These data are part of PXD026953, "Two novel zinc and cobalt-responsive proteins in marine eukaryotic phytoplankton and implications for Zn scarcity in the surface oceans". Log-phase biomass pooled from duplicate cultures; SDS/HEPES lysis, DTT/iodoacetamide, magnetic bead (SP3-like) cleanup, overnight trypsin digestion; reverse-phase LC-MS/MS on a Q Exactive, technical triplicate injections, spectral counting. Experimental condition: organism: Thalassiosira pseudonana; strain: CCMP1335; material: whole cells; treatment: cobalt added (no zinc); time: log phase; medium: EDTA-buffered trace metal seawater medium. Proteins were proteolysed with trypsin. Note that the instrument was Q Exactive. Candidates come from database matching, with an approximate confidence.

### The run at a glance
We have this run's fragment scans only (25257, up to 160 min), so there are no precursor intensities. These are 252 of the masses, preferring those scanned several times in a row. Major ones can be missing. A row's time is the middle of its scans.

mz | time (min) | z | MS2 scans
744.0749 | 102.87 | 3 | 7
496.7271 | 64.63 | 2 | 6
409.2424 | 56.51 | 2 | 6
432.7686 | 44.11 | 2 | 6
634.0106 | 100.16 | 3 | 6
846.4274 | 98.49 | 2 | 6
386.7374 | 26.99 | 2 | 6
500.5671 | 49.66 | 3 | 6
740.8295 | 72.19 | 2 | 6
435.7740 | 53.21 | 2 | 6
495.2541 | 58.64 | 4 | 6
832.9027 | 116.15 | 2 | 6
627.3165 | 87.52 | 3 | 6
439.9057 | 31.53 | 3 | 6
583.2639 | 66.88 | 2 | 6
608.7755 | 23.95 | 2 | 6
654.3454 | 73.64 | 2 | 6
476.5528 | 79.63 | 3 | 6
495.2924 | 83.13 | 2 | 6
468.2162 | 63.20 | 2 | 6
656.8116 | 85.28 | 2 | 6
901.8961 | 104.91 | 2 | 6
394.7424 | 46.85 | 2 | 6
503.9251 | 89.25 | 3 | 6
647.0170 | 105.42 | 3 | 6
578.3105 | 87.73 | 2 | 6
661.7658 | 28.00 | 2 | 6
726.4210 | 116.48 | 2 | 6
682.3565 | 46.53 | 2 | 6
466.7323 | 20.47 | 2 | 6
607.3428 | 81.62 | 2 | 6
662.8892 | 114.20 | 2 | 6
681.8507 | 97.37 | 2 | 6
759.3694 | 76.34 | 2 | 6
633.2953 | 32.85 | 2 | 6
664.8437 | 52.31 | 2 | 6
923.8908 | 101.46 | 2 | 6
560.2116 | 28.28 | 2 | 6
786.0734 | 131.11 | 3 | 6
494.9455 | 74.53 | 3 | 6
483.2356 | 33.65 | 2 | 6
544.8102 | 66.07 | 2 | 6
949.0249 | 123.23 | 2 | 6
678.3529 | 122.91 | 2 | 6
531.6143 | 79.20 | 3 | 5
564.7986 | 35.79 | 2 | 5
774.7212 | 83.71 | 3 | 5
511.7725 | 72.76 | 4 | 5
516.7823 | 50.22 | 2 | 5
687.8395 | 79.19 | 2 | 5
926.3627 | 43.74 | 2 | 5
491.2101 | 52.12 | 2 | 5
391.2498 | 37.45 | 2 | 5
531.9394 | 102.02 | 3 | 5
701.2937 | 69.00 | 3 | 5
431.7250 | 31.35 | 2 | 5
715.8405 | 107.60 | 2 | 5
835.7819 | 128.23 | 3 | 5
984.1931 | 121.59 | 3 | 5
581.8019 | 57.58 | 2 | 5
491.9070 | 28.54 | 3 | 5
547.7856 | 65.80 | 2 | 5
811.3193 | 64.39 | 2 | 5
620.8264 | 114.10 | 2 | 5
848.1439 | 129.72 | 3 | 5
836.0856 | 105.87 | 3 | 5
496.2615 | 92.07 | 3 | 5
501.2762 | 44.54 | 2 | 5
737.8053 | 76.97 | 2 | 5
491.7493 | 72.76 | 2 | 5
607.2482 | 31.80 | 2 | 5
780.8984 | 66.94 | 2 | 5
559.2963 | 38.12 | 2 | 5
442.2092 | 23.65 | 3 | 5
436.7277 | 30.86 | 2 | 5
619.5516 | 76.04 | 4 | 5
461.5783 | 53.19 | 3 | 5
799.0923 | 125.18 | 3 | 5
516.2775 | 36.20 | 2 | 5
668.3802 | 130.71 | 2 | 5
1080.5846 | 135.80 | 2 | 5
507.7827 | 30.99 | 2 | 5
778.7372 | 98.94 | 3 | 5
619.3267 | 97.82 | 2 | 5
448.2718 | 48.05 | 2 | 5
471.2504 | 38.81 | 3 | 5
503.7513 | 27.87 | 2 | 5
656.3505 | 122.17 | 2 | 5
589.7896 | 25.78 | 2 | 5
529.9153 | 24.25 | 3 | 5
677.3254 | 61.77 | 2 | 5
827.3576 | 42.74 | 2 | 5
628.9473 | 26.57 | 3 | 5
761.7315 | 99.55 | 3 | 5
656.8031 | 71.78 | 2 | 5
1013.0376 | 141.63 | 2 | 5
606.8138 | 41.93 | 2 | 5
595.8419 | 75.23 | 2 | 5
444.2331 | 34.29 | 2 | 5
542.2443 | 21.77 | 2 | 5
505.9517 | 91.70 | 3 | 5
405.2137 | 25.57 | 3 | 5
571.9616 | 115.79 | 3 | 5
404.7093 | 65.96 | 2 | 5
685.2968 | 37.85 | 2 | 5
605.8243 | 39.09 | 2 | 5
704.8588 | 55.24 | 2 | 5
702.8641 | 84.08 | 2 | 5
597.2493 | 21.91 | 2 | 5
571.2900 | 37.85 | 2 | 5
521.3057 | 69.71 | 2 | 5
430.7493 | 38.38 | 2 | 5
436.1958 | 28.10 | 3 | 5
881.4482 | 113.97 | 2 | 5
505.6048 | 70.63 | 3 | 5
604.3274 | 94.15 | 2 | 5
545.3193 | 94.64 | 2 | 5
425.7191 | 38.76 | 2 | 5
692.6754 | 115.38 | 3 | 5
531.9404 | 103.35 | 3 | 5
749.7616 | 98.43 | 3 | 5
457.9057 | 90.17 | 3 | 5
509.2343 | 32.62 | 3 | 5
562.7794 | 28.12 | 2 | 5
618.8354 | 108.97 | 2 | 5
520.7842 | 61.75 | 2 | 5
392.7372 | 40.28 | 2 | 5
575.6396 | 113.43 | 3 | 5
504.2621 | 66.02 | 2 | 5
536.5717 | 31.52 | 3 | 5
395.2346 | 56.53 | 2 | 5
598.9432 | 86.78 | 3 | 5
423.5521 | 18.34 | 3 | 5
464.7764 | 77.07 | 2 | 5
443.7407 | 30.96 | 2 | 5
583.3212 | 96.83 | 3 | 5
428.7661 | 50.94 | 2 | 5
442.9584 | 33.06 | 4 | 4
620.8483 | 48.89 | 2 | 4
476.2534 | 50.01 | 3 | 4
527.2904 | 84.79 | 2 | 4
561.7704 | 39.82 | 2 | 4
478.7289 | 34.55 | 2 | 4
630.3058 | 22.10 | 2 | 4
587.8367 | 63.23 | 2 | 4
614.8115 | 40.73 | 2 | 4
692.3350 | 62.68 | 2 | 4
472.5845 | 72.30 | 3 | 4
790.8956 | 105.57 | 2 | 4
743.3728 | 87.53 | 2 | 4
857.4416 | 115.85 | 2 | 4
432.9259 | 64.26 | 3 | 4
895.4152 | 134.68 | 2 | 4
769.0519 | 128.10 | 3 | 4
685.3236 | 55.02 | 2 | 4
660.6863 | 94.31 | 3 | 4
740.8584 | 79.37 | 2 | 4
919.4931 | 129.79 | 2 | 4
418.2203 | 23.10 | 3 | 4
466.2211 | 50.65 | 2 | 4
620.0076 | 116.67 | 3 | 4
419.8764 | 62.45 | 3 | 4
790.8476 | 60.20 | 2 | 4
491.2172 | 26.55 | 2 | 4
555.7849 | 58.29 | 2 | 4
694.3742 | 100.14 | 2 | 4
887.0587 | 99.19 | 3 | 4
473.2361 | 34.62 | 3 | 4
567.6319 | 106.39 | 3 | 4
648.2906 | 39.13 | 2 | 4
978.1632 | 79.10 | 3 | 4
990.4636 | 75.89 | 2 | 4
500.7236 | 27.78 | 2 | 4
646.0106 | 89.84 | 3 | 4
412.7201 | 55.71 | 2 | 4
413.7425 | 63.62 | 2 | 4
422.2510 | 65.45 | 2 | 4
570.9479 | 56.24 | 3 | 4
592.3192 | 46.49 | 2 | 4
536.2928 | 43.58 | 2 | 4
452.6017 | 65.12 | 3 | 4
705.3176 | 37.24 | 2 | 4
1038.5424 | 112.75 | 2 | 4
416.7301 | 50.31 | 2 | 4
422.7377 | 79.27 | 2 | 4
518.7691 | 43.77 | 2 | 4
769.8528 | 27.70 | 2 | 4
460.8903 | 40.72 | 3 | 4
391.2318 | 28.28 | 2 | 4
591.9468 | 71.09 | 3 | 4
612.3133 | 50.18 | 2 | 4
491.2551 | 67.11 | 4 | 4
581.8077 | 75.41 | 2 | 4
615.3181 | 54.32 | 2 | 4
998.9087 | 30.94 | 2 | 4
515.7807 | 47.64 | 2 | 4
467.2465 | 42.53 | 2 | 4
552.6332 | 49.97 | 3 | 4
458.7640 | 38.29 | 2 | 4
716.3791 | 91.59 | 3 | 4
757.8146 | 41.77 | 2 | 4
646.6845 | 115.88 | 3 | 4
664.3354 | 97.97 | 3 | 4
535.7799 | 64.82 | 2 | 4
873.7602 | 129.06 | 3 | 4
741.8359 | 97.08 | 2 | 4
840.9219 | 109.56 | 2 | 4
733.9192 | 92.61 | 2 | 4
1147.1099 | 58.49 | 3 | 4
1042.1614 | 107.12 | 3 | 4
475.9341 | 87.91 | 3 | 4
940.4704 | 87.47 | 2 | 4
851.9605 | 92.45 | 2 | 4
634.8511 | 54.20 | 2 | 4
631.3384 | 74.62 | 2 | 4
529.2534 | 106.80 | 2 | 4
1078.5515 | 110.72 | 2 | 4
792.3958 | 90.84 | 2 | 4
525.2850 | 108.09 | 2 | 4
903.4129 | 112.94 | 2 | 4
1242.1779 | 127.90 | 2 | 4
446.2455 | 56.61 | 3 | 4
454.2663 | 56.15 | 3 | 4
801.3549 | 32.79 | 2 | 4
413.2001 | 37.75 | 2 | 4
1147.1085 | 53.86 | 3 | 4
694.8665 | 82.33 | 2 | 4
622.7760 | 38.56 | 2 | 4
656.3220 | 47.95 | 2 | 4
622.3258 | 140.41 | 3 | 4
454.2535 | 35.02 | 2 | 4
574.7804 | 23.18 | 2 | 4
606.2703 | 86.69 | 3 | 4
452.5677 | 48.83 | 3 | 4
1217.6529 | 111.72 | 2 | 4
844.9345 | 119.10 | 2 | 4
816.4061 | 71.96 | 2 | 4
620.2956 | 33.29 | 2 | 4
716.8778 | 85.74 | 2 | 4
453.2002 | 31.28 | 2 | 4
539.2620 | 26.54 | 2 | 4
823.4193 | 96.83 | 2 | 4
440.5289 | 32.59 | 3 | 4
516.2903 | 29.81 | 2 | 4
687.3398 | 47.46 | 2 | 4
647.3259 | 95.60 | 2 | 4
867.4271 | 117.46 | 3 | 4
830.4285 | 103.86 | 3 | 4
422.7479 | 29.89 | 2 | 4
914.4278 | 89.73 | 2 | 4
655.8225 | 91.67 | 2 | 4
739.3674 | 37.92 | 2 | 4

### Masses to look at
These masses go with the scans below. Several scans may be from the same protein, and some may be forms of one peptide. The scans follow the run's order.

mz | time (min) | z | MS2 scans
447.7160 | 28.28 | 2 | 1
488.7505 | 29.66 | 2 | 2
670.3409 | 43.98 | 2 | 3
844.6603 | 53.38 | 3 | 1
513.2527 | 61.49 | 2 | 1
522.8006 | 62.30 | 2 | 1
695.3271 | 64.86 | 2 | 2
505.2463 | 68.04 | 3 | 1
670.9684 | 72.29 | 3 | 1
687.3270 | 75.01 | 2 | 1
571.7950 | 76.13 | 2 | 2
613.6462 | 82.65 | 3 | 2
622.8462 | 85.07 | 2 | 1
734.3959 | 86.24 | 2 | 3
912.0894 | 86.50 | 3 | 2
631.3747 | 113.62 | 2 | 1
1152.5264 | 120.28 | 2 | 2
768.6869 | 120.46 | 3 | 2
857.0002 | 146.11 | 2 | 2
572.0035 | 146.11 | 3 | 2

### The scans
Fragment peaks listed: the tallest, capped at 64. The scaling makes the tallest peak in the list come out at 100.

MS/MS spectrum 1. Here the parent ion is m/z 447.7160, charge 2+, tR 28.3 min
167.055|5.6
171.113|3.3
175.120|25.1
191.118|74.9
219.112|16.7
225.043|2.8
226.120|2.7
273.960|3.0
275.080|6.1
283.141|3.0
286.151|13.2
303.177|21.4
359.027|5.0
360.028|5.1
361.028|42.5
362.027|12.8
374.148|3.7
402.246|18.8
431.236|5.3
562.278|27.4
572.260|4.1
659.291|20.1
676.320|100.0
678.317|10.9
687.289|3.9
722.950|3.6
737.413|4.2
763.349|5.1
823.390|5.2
Marked peaks: 175.120 y1 +R | 303.177 y2 +Q | 402.246 y3 +V | 562.278 y4 +C(cam) | 676.320 y5 +N | 823.390 y6 +F | 219.112 b2 +AF | 286.151 y2-NH3 | 659.291 y5-NH3 | 191.118 a2 | 275.080 int(NC(cam)) | 374.148 int(NC(cam)V)
ID: AFNC(cam)VQR (99%)
From: Uncharacterized protein (THAPSDRAFT_24965, B8CD32, Thalassiosira pseudonana)

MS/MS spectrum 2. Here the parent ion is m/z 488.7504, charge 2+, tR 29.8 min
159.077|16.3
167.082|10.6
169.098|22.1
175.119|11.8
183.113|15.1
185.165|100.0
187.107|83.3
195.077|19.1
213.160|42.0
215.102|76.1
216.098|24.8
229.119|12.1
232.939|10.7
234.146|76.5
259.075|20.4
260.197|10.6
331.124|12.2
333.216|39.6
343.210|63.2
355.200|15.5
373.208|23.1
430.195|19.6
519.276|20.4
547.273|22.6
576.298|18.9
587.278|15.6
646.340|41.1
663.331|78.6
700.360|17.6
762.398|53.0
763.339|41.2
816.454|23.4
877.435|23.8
Marked peaks: 234.146 y2 +SK | 333.216 y3 +V | 519.276 y5 +AD | 576.298 y6 +G | 663.331 y7 +S | 762.398 y8 +V | 877.435 y9 +D | 215.102 b2 +VD | 187.107 a2 | 216.098 int(SGA) | 331.124 int(SGAD)
ID: VDVSGADVSK (99%)
From: 60S ribosomal protein L6 (RL6, B8CBR7, Thalassiosira pseudonana)

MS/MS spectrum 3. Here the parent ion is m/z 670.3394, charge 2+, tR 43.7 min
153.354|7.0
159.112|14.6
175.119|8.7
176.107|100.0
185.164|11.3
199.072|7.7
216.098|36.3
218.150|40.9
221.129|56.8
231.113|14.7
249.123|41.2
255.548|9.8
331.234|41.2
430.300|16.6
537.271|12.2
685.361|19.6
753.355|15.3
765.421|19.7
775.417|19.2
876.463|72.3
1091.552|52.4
Marked peaks: 218.150 y2 +AK | 331.234 y3 +I | 430.300 y4 +V | 775.417 y7 +DTE | 876.463 y8 +T | 1091.552 y10 +SQ | 249.123 b2 +FT | 537.271 y10-H2O²⁺ | 231.113 b2-H2O | 221.129 a2 | 216.098 int(SQ)
ID: FTSQTDTEVIAK (99%)
From: Glutamine--fructose-6-phosphate aminotransferase [isomerizing] (THAPSDRAFT_39696, B8BVN5, Thalassiosira pseudonana)

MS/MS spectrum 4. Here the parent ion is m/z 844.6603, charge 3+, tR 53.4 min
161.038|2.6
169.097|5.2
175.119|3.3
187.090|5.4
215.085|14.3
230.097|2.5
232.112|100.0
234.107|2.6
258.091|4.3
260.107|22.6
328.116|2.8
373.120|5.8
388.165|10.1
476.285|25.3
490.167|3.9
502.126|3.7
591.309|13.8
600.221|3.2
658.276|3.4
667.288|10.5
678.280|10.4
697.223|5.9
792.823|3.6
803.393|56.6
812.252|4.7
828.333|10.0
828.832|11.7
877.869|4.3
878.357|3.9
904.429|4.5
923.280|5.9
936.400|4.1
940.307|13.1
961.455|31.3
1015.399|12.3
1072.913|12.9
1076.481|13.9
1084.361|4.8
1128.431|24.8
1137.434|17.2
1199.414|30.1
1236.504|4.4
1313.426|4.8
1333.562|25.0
Marked peaks: 175.119 y1 +R | 476.285 y4 +LST | 591.309 y5 +D | 803.393 y7 +PD | 904.429 y8 +T | 961.455 y9 +G | 1076.481 y10 +D | 1236.504 y11 +C(cam) | 1333.562 y12 +P | 667.288 y12²⁺ | 792.823 y15²⁺ +GGD(na) | 828.333 y16²⁺ +A | 877.869 y17²⁺ +V | 1015.399 y19²⁺ +C(cam)D | 1072.913 y20²⁺ +D | 260.107 b2 +C(cam)V | 388.165 b3 +Q | 1199.414 b11 | 658.276 y12-H2O²⁺ | 1128.431 y21-NH3²⁺ | 232.112 a2 | 230.097 int(PC(cam)-CO) | 258.091 int(PC(cam)) | 328.116 int(PDD) | 373.120 int(PC(cam)D) | 828.832 y16²⁺+i
ID: C(cam)VQDC(cam)DVAGGDPC(cam)DGTPDDLSTR with a sodium ion in place of a proton (+21.982 Da); the site is not settled (90%)
From: Copper induced cell-surface protein (THAPSDRAFT_24571, B8CAV0, Thalassiosira pseudonana)

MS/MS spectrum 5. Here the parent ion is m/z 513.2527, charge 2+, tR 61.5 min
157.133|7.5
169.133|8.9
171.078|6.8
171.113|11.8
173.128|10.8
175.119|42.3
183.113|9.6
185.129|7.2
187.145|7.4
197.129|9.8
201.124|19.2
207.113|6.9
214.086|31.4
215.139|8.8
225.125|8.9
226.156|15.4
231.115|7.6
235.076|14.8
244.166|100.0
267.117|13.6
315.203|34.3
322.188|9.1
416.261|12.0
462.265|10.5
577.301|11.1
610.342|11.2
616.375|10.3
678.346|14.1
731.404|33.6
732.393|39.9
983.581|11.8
Marked peaks: 244.166 y2 +PK | 315.203 y3 +A | 577.301 y5 +DF | 678.346 y6 +T | 235.076 b2 +M(ox)S | 226.156 y2-H2O | 171.078 b2-CH4SO
ID: M(ox)SITDFAPK (98%)
From: Uncharacterized protein (THAPSDRAFT_24383, B8LBG8, Thalassiosira pseudonana)

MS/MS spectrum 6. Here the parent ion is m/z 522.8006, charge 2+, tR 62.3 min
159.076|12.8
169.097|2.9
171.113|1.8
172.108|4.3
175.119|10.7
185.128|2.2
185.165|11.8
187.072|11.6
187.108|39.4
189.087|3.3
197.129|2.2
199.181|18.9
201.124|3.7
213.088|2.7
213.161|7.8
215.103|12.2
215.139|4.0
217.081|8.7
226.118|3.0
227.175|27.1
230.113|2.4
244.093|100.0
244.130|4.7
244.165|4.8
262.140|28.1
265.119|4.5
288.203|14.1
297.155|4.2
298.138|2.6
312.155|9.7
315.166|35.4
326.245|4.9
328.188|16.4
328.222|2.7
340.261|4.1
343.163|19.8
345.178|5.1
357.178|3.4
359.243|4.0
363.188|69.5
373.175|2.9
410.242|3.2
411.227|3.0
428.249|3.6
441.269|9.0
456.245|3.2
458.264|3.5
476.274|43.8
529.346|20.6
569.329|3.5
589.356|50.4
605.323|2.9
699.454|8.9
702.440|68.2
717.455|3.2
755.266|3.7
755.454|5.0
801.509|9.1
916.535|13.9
Marked peaks: 262.140 y2 +DK | 363.188 y3 +T | 476.274 y4 +I | 589.356 y5 +I | 702.440 y6 +I | 801.509 y7 +V | 916.535 y8 +D | 244.093 b3 +GAD | 343.163 b4 +V | 456.245 b5 +I | 569.329 b6 +I | 244.130 y2-H2O | 345.178 y3-H2O | 458.264 y4-H2O | 315.166 a4 | 428.249 a5 | 159.076 int(AD-CO) | 185.165 int(VI-CO) | 187.072 int(AD) | 187.108 int(DV-CO) | 189.087 int(TD-CO) | 197.129 int(IT-H2O) | 199.181 int(II-CO) | 213.161 int(VI) | 215.103 int(DV) | 215.139 int(IT) | 217.081 int(TD) | 227.175 int(II) | 326.245 int(VII) | 328.188 int(DVI) | 328.222 int(IIT) | 340.261 int(III) | 441.269 int(DVII)
ID: GADVIIITDK (99%)
From: Glutamine--fructose-6-phosphate aminotransferase [isomerizing] (THAPSDRAFT_39696, B8BVN5, Thalassiosira pseudonana)

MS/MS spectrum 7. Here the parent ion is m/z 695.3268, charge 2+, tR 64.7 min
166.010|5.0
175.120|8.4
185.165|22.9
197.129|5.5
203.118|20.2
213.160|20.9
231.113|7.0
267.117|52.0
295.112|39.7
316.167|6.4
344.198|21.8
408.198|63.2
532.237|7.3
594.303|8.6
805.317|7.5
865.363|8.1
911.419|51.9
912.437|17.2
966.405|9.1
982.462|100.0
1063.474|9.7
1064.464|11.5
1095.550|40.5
Marked peaks: 175.120 y1 +R | 594.303 y5 | 911.419 y8 +SET | 982.462 y9 +A | 1095.550 y10 +I | 295.112 b2 +M(ox)F | 408.198 b3 +I | 231.113 b2-CH4SO | 344.198 b3-CH4SO | 267.117 a2
ID: M(ox)FIASETSAFNR (90%)
From: Glutamine--fructose-6-phosphate aminotransferase [isomerizing] (THAPSDRAFT_39696, B8BVN5, Thalassiosira pseudonana)

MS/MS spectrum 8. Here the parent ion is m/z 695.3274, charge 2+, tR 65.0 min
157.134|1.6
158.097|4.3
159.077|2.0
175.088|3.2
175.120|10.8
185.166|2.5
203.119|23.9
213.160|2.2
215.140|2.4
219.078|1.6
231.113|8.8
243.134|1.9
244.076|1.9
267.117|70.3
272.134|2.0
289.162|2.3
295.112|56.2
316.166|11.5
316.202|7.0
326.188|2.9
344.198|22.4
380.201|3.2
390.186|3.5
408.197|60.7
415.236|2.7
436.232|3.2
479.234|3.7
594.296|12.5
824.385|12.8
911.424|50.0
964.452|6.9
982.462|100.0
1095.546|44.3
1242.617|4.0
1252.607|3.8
Same precursor as scan 7 and at about the same time. Recurring here: scan 7's b2, b3, y1, y5, y8, y9 and y10.
Marked peaks: 175.120 y1 +R | 289.162 y2 +N | 436.232 y3 +F | 594.296 y5 +SA | 824.385 y7 +ET | 911.424 y8 +S | 982.462 y9 +A | 1095.546 y10 +I | 1242.617 y11 +F | 295.112 b2 +M(ox)F | 408.197 b3 +I | 479.234 b4 +A | 272.134 y2-NH3 | 964.452 y9-H2O | 231.113 b2-CH4SO | 344.198 b3-CH4SO | 390.186 b3-H2O | 415.236 b4-CH4SO | 267.117 a2 | 380.201 a3 | 159.077 int(AS)
ID: M(ox)FIASETSAFNR (99%)
From: Glutamine--fructose-6-phosphate aminotransferase [isomerizing] (THAPSDRAFT_39696, B8BVN5, Thalassiosira pseudonana)

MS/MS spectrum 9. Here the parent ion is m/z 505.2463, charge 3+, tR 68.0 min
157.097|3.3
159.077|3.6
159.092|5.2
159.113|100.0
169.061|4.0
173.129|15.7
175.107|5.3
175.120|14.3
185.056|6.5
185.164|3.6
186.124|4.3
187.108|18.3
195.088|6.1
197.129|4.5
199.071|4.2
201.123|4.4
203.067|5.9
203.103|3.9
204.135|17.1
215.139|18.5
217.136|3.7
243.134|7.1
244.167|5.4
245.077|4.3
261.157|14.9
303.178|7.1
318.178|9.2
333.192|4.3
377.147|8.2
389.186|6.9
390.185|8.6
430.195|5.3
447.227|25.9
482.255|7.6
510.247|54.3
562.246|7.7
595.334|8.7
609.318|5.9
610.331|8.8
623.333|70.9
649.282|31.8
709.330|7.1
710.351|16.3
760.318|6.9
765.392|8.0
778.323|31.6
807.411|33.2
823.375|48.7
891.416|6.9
Marked peaks: 204.135 y2 +GK | 318.178 y3 +N | 562.246 y5 +DE | 649.282 y6 +S | 778.323 y7 +E | 891.416 y8 +I | 195.088 b2 +HG | 510.247 b5 +PFA | 623.333 b6 +L | 186.124 y2-H2O | 187.108 y2-NH3 | 430.195 y4-NH3 | 760.318 y7-H2O | 482.255 a5 | 595.334 a6 | 185.056 int(SD-H2O) | 203.067 int(SD) | 215.139 int(IE-CO) | 243.134 int(IE) | 245.077 int(DE)
ID: HGPFALIESDENGK (99%)
From: Glutamine--fructose-6-phosphate aminotransferase [isomerizing] (THAPSDRAFT_39696, B8BVN5, Thalassiosira pseudonana)

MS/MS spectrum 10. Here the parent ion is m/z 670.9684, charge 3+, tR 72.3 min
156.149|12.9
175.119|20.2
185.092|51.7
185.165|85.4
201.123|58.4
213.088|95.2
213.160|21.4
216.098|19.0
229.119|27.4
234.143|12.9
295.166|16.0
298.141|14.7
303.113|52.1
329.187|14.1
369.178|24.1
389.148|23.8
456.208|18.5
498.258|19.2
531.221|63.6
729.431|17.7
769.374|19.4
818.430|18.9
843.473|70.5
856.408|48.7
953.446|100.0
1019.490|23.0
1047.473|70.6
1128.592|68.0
Marked peaks: 234.143 y2 +SK | 498.258 y4 +YT | 769.374 y7 +DGV | 856.408 y8 +S | 953.446 y9 +P | 229.119 b2 +DL | 389.148 b3 +C(cam) | 531.221 b5 +AA | 201.123 a2 | 303.113 int(C(cam)AA) | 456.208 int(PSDGV)
ID: DLC(cam)AAISDPDPSDGVYTSK (90%)
From: Copper induced cell-surface protein (THAPSDRAFT_24571, B8CAV0, Thalassiosira pseudonana)

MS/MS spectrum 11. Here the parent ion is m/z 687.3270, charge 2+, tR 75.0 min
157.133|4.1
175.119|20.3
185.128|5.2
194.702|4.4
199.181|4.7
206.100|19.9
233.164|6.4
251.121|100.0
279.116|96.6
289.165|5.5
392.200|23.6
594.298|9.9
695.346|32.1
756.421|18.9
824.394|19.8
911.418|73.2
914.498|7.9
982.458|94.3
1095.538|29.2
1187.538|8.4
Compared with scan 7, the neutral mass is about 16.00 Da lighter. Shared peaks include scan 7's y1, y5, y8, y9 and y10. Moved by the same mass: scan 7's b2 to 279.116, b3 to 392.200.
Marked peaks: 175.119 y1 +R | 289.165 y2 +N | 594.298 y5 +SAF | 695.346 y6 +T | 824.394 y7 +E | 911.418 y8 +S | 982.458 y9 +A | 1095.538 y10 +I | 279.116 b2 +MF | 392.200 b3 +I | 251.121 a2 | 157.133 int(IA-CO) | 185.128 int(IA)
ID: MFIASETSAFNR (99%)
From: Glutamine--fructose-6-phosphate aminotransferase [isomerizing] (THAPSDRAFT_39696, B8BVN5, Thalassiosira pseudonana)

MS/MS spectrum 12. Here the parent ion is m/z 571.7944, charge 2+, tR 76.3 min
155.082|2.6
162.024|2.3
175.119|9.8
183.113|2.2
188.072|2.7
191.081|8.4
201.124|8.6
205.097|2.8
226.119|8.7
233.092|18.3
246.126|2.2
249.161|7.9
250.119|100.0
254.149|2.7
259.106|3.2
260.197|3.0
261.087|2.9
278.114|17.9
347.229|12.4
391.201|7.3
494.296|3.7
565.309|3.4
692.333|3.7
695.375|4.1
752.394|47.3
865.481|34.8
Marked peaks: 260.197 y2 +LK | 347.229 y3 +S | 494.296 y4 +F | 695.375 y6 +SN | 752.394 y7 +G | 865.481 y8 +L | 278.114 b2 +NY | 391.201 b3 +L | 261.087 b2-NH3 | 250.119 a2 | 183.113 int(SL-H2O) | 201.124 int(SL) | 259.106 int(GSN)
ID: NYLGSNFSLK (99%)
From: 60S ribosomal protein L6 (RL6, B8CBR7, Thalassiosira pseudonana)

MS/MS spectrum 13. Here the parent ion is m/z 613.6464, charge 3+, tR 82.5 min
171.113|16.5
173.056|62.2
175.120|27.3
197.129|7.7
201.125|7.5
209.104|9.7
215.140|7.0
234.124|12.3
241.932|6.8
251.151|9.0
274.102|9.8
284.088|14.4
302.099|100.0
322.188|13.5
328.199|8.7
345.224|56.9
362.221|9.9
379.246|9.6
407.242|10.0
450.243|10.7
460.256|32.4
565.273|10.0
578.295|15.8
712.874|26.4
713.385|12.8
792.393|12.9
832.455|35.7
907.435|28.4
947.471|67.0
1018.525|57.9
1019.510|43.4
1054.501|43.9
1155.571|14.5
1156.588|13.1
Marked peaks: 175.120 y1 +R | 345.224 y3 +LG | 460.256 y4 +D | 832.455 y8 | 947.471 y9 +D | 1018.525 y10 +A | 1155.571 y11 +H | 578.295 y11²⁺ | 712.874 y14²⁺ +GVL | 173.056 b2 +DG | 302.099 b3 +E | 328.199 y3-NH3 | 284.088 b3-H2O | 274.102 a3 | 171.113 int(IG) | 197.129 int(TL-H2O) | 209.104 int(HA) | 215.140 int(TL) | 251.151 int(LH) | 322.188 int(LHA) | 407.242 int(GVLH)
ID: DGEIGVLHADGTTLDLGR (99%)
From: Glutamine--fructose-6-phosphate aminotransferase [isomerizing] (THAPSDRAFT_39696, B8BVN5, Thalassiosira pseudonana)

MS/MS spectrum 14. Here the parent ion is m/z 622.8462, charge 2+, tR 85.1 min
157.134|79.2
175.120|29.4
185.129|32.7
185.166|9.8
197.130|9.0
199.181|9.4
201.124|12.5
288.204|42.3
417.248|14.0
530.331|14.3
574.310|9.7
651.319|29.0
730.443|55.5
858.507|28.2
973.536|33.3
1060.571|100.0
Marked peaks: 175.120 y1 +R | 288.204 y2 +L | 417.248 y3 +E | 530.331 y4 +L | 730.443 y6 +SL | 858.507 y7 +Q | 973.536 y8 +D | 1060.571 y9 +S | 185.129 b2 +AL | 157.134 a2 | 201.124 int(LS)
ID: ALSDQSLLELR (99%)
From: Peptidase of the M20/M25/M40 family (THAPSDRAFT_269541, B8C8V4, Thalassiosira pseudonana)

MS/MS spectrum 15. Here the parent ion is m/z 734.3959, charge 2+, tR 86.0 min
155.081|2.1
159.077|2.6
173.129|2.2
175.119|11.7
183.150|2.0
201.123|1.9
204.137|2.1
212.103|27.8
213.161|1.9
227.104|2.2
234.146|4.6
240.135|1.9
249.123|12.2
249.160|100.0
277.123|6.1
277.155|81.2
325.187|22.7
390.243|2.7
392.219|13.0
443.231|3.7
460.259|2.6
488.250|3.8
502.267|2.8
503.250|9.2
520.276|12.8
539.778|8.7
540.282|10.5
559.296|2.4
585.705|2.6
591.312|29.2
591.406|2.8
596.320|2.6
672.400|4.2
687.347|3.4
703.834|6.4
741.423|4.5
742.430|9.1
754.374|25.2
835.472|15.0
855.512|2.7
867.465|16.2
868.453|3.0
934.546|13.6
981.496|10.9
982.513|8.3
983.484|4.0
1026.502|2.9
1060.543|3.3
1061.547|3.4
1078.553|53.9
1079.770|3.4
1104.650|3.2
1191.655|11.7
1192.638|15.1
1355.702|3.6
Marked peaks: 234.146 y2 +SK | 392.219 y4 +GT | 520.276 y5 +Q | 591.312 y6 +A | 754.374 y7 +Y | 867.465 y8 +L | 981.496 y9 +N | 1078.553 y10 +P | 539.778 y10²⁺ | 1191.655 y11 +L | 596.320 y11²⁺ | 277.155 b2 +YL | 390.243 b3 +L | 502.267 y5-H2O | 503.250 y5-NH3 | 1060.543 y10-H2O | 1061.547 y10-NH3 | 249.160 a2 | 159.077 int(GT) | 212.103 int(PN) | 325.187 int(LPN) | 488.250 int(PNLY) | 687.347 int(PNLYAQ) | 540.282 y10²⁺+i
ID: YLLPNLYAQGTSK (99%)
From: Uncharacterized protein (THAPSDRAFT_24965, B8CD32, Thalassiosira pseudonana)

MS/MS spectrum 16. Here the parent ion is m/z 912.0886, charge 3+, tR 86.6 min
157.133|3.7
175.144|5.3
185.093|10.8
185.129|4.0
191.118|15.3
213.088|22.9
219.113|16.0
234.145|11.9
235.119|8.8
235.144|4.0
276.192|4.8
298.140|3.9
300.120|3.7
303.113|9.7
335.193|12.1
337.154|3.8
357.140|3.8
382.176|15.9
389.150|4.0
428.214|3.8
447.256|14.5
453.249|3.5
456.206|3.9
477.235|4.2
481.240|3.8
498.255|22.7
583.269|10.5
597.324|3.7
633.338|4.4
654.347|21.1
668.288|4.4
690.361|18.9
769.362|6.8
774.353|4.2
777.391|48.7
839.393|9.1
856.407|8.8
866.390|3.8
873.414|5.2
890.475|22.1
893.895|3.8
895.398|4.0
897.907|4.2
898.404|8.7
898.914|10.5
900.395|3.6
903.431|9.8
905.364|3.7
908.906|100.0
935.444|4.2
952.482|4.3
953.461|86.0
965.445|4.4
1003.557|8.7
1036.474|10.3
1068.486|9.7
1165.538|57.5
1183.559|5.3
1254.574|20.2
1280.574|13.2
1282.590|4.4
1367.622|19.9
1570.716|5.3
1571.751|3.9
Compared with scan 10, the neutral mass is about 723.36 Da heavier. Recurring here: scan 10's y2, y4, y7, y8 and y9. Moved by the same mass: scan 10's b2 to 952.482 (b8 here), b5 to 1254.574 (b11 here).
Marked peaks: 234.145 y2 +SK | 335.193 y3 +T | 498.255 y4 +Y | 597.324 y5 +V | 654.347 y6 +G | 769.362 y7 +D | 856.407 y8 +S | 953.461 y9 +P | 477.235 y9²⁺ | 1068.486 y10 +D | 1165.538 y11 +P | 583.269 y11²⁺ | 1280.574 y12 +D | 219.113 b2 +FA | 382.176 b3 +Y | 481.240 b4 +V | 839.393 b7 +DKD | 952.482 b8 +L | 1183.559 b10 +C(cam)A | 1254.574 b11 +A | 935.444 b8-NH3 | 191.118 a2 | 453.249 a4 | 157.133 int(AI-CO) | 185.093 int(PS) | 185.129 int(AI) | 213.088 int(DP) | 300.120 int(SDP) | 303.113 int(C(cam)AA) | 357.140 int(PSDG) | 389.150 int(DLC(cam)) | 456.206 int(PSDGV)
ID: FAYVDKDLC(cam)AAISDPDPSDGVYTSK (99%)
From: Copper induced cell-surface protein (THAPSDRAFT_24571, B8CAV0, Thalassiosira pseudonana)

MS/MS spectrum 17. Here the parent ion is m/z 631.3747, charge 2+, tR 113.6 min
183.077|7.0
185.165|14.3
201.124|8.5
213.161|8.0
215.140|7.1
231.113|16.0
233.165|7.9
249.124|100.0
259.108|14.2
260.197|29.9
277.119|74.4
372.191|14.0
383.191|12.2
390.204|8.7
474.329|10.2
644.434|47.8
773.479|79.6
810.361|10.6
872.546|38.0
Marked peaks: 260.197 y2 +LK | 474.329 y4 +TI | 644.434 y6 +GL | 773.479 y7 +E | 872.546 y8 +V | 277.119 b2 +EF | 390.204 b3 +L | 259.108 b2-H2O | 372.191 b3-H2O | 249.124 a2 | 185.165 int(LV-CO) | 213.161 int(LV) | 215.140 int(LT)
ID: EFLVEGLTILK (99%)
From: Glutamine--fructose-6-phosphate aminotransferase [isomerizing] (THAPSDRAFT_39696, B8BVN5, Thalassiosira pseudonana)

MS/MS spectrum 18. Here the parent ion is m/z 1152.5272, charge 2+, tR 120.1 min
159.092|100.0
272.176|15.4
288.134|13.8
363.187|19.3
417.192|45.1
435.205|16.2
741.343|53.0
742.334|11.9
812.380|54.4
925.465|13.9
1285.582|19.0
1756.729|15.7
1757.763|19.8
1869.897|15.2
Marked peaks: 363.187 y3 +TDK | 741.343 y7 | 812.380 y8 +A | 925.465 y9 +L | 1285.582 y12 +C(cam)EA | 435.205 b3 +FTW | 417.192 b3-H2O | 288.134 int(TW) | 159.092 imm W
ID: FTWIDQDLC(cam)EALAGGTYTDK (90%)
From: Copper induced cell-surface protein (THAPSDRAFT_24571, B8CAV0, Thalassiosira pseudonana)

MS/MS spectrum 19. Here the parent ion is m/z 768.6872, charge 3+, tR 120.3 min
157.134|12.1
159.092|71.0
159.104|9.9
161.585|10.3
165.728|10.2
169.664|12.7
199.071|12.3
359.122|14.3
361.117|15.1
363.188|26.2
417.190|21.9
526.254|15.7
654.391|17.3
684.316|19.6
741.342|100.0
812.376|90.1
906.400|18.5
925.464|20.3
The same neutral mass as scan 18, in a different charge state and at about the same time. Shared peaks include scan 18's y3, y7, y8 and y9.
Marked peaks: 363.188 y3 +TDK | 526.254 y4 +Y | 684.316 y6 +GT | 741.342 y7 +G | 812.376 y8 +A | 925.464 y9 +L | 906.400 b7 | 417.190 b3-H2O | 359.122 int(DQD) | 361.117 int(C(cam)EA) | 159.092 imm W
ID: FTWIDQDLC(cam)EALAGGTYTDK (90%)
From: Copper induced cell-surface protein (THAPSDRAFT_24571, B8CAV0, Thalassiosira pseudonana)

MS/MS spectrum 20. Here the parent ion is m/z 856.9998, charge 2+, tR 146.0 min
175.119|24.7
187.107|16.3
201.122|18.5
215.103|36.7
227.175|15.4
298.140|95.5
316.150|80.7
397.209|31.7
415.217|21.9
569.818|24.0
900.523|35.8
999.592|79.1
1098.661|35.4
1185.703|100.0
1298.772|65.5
Marked peaks: 175.119 y1 +R | 900.523 y9 | 999.592 y10 +V | 1098.661 y11 +V | 1185.703 y12 +S | 1298.772 y13 +L | 215.103 b2 +DV | 316.150 b3 +T | 415.217 b4 +V | 298.140 b3-H2O | 397.209 b4-H2O | 187.107 a2 | 201.122 int(VT) | 227.175 int(LI)
ID: DVTVLSVVNAVGSLIAR (99%)
From: Glutamine--fructose-6-phosphate aminotransferase [isomerizing] (THAPSDRAFT_39696, B8BVN5, Thalassiosira pseudonana)

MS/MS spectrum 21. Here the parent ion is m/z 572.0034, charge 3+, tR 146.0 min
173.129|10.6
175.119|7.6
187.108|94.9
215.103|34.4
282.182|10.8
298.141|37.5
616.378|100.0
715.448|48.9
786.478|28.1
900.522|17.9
Marked peaks: 175.119 y1 +R | 616.378 y6 | 715.448 y7 +V | 786.478 y8 +A | 900.522 y9 +N | 215.103 b2 +DV | 298.141 b3-H2O | 187.108 a2
ID: DVTVLSVVNAVGSLIAR isolated at M+1 (90%)
From: Glutamine--fructose-6-phosphate aminotransferase [isomerizing] (THAPSDRAFT_39696, B8BVN5, Thalassiosira pseudonana)

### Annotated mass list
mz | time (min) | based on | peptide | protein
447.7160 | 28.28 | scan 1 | AFNC(cam)VQR | Uncharacterized protein (B8CD32)
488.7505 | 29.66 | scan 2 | VDVSGADVSK | RL6
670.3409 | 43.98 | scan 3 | FTSQTDTEVIAK | Glutamine--fructose-6-phosphate aminotransferase [isomerizing] (B8BVN5)
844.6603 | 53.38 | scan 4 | C(cam)VQDC(cam)DVAGGDPC(cam)DGTPDDLSTR, carrying a sodium ion in place of a proton (+21.982 Da) at an undetermined site | Copper induced cell-surface protein (B8CAV0)
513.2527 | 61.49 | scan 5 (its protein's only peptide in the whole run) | M(ox)SITDFAPK | Uncharacterized protein (B8LBG8) (rests on one peptide)
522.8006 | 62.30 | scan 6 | GADVIIITDK | Glutamine--fructose-6-phosphate aminotransferase [isomerizing] (B8BVN5)
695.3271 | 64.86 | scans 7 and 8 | M(ox)FIASETSAFNR | Glutamine--fructose-6-phosphate aminotransferase [isomerizing] (B8BVN5)
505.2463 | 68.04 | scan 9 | HGPFALIESDENGK | Glutamine--fructose-6-phosphate aminotransferase [isomerizing] (B8BVN5)
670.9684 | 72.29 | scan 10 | DLC(cam)AAISDPDPSDGVYTSK | Copper induced cell-surface protein (B8CAV0)
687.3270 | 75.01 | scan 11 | MFIASETSAFNR | Glutamine--fructose-6-phosphate aminotransferase [isomerizing] (B8BVN5)
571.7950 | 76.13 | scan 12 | NYLGSNFSLK | RL6
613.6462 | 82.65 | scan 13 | DGEIGVLHADGTTLDLGR | Glutamine--fructose-6-phosphate aminotransferase [isomerizing] (B8BVN5)
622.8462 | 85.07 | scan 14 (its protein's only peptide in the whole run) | ALSDQSLLELR | Peptidase of the M20/M25/M40 family (B8C8V4) (rests on one peptide)
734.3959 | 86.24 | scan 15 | YLLPNLYAQGTSK | Uncharacterized protein (B8CD32)
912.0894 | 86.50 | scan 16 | FAYVDKDLC(cam)AAISDPDPSDGVYTSK | Copper induced cell-surface protein (B8CAV0)
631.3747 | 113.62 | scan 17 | EFLVEGLTILK | Glutamine--fructose-6-phosphate aminotransferase [isomerizing] (B8BVN5)
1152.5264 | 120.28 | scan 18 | FTWIDQDLC(cam)EALAGGTYTDK | Copper induced cell-surface protein (B8CAV0)
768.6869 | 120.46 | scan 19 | FTWIDQDLC(cam)EALAGGTYTDK | Copper induced cell-surface protein (B8CAV0)
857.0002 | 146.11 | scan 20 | DVTVLSVVNAVGSLIAR | Glutamine--fructose-6-phosphate aminotransferase [isomerizing] (B8BVN5)
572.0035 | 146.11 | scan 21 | DVTVLSVVNAVGSLIAR isolated at M+1 | Glutamine--fructose-6-phosphate aminotransferase [isomerizing] (B8BVN5)

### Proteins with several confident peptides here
- Scans 1 and 15: 2 peptides of Uncharacterized protein (THAPSDRAFT_24965, B8CD32, Thalassiosira pseudonana). These scans cover residues 82-94 and 98-104 of its 193 residues.
- Scans 2 and 12: 2 peptides of 60S ribosomal protein L6 (RL6, B8CBR7, Thalassiosira pseudonana). These scans cover residues 92-101 and 159-168 of its 178 residues.
- Scans 3, 6, 7, 8, 9, 11, 13, 17, 20 and 21: 7 peptides of Glutamine--fructose-6-phosphate aminotransferase [isomerizing] (THAPSDRAFT_39696, B8BVN5, Thalassiosira pseudonana). These scans cover residues 8-18, 122-133, 192-203, 213-230, 370-386, 513-526 and 556-565 of its 622 residues.
- Scans 4, 10, 16, 18 and 19: 4 peptides of Copper induced cell-surface protein (THAPSDRAFT_24571, B8CAV0, Thalassiosira pseudonana). These scans cover residues 311-330, 451-475 and 485-507 of its 602 residues.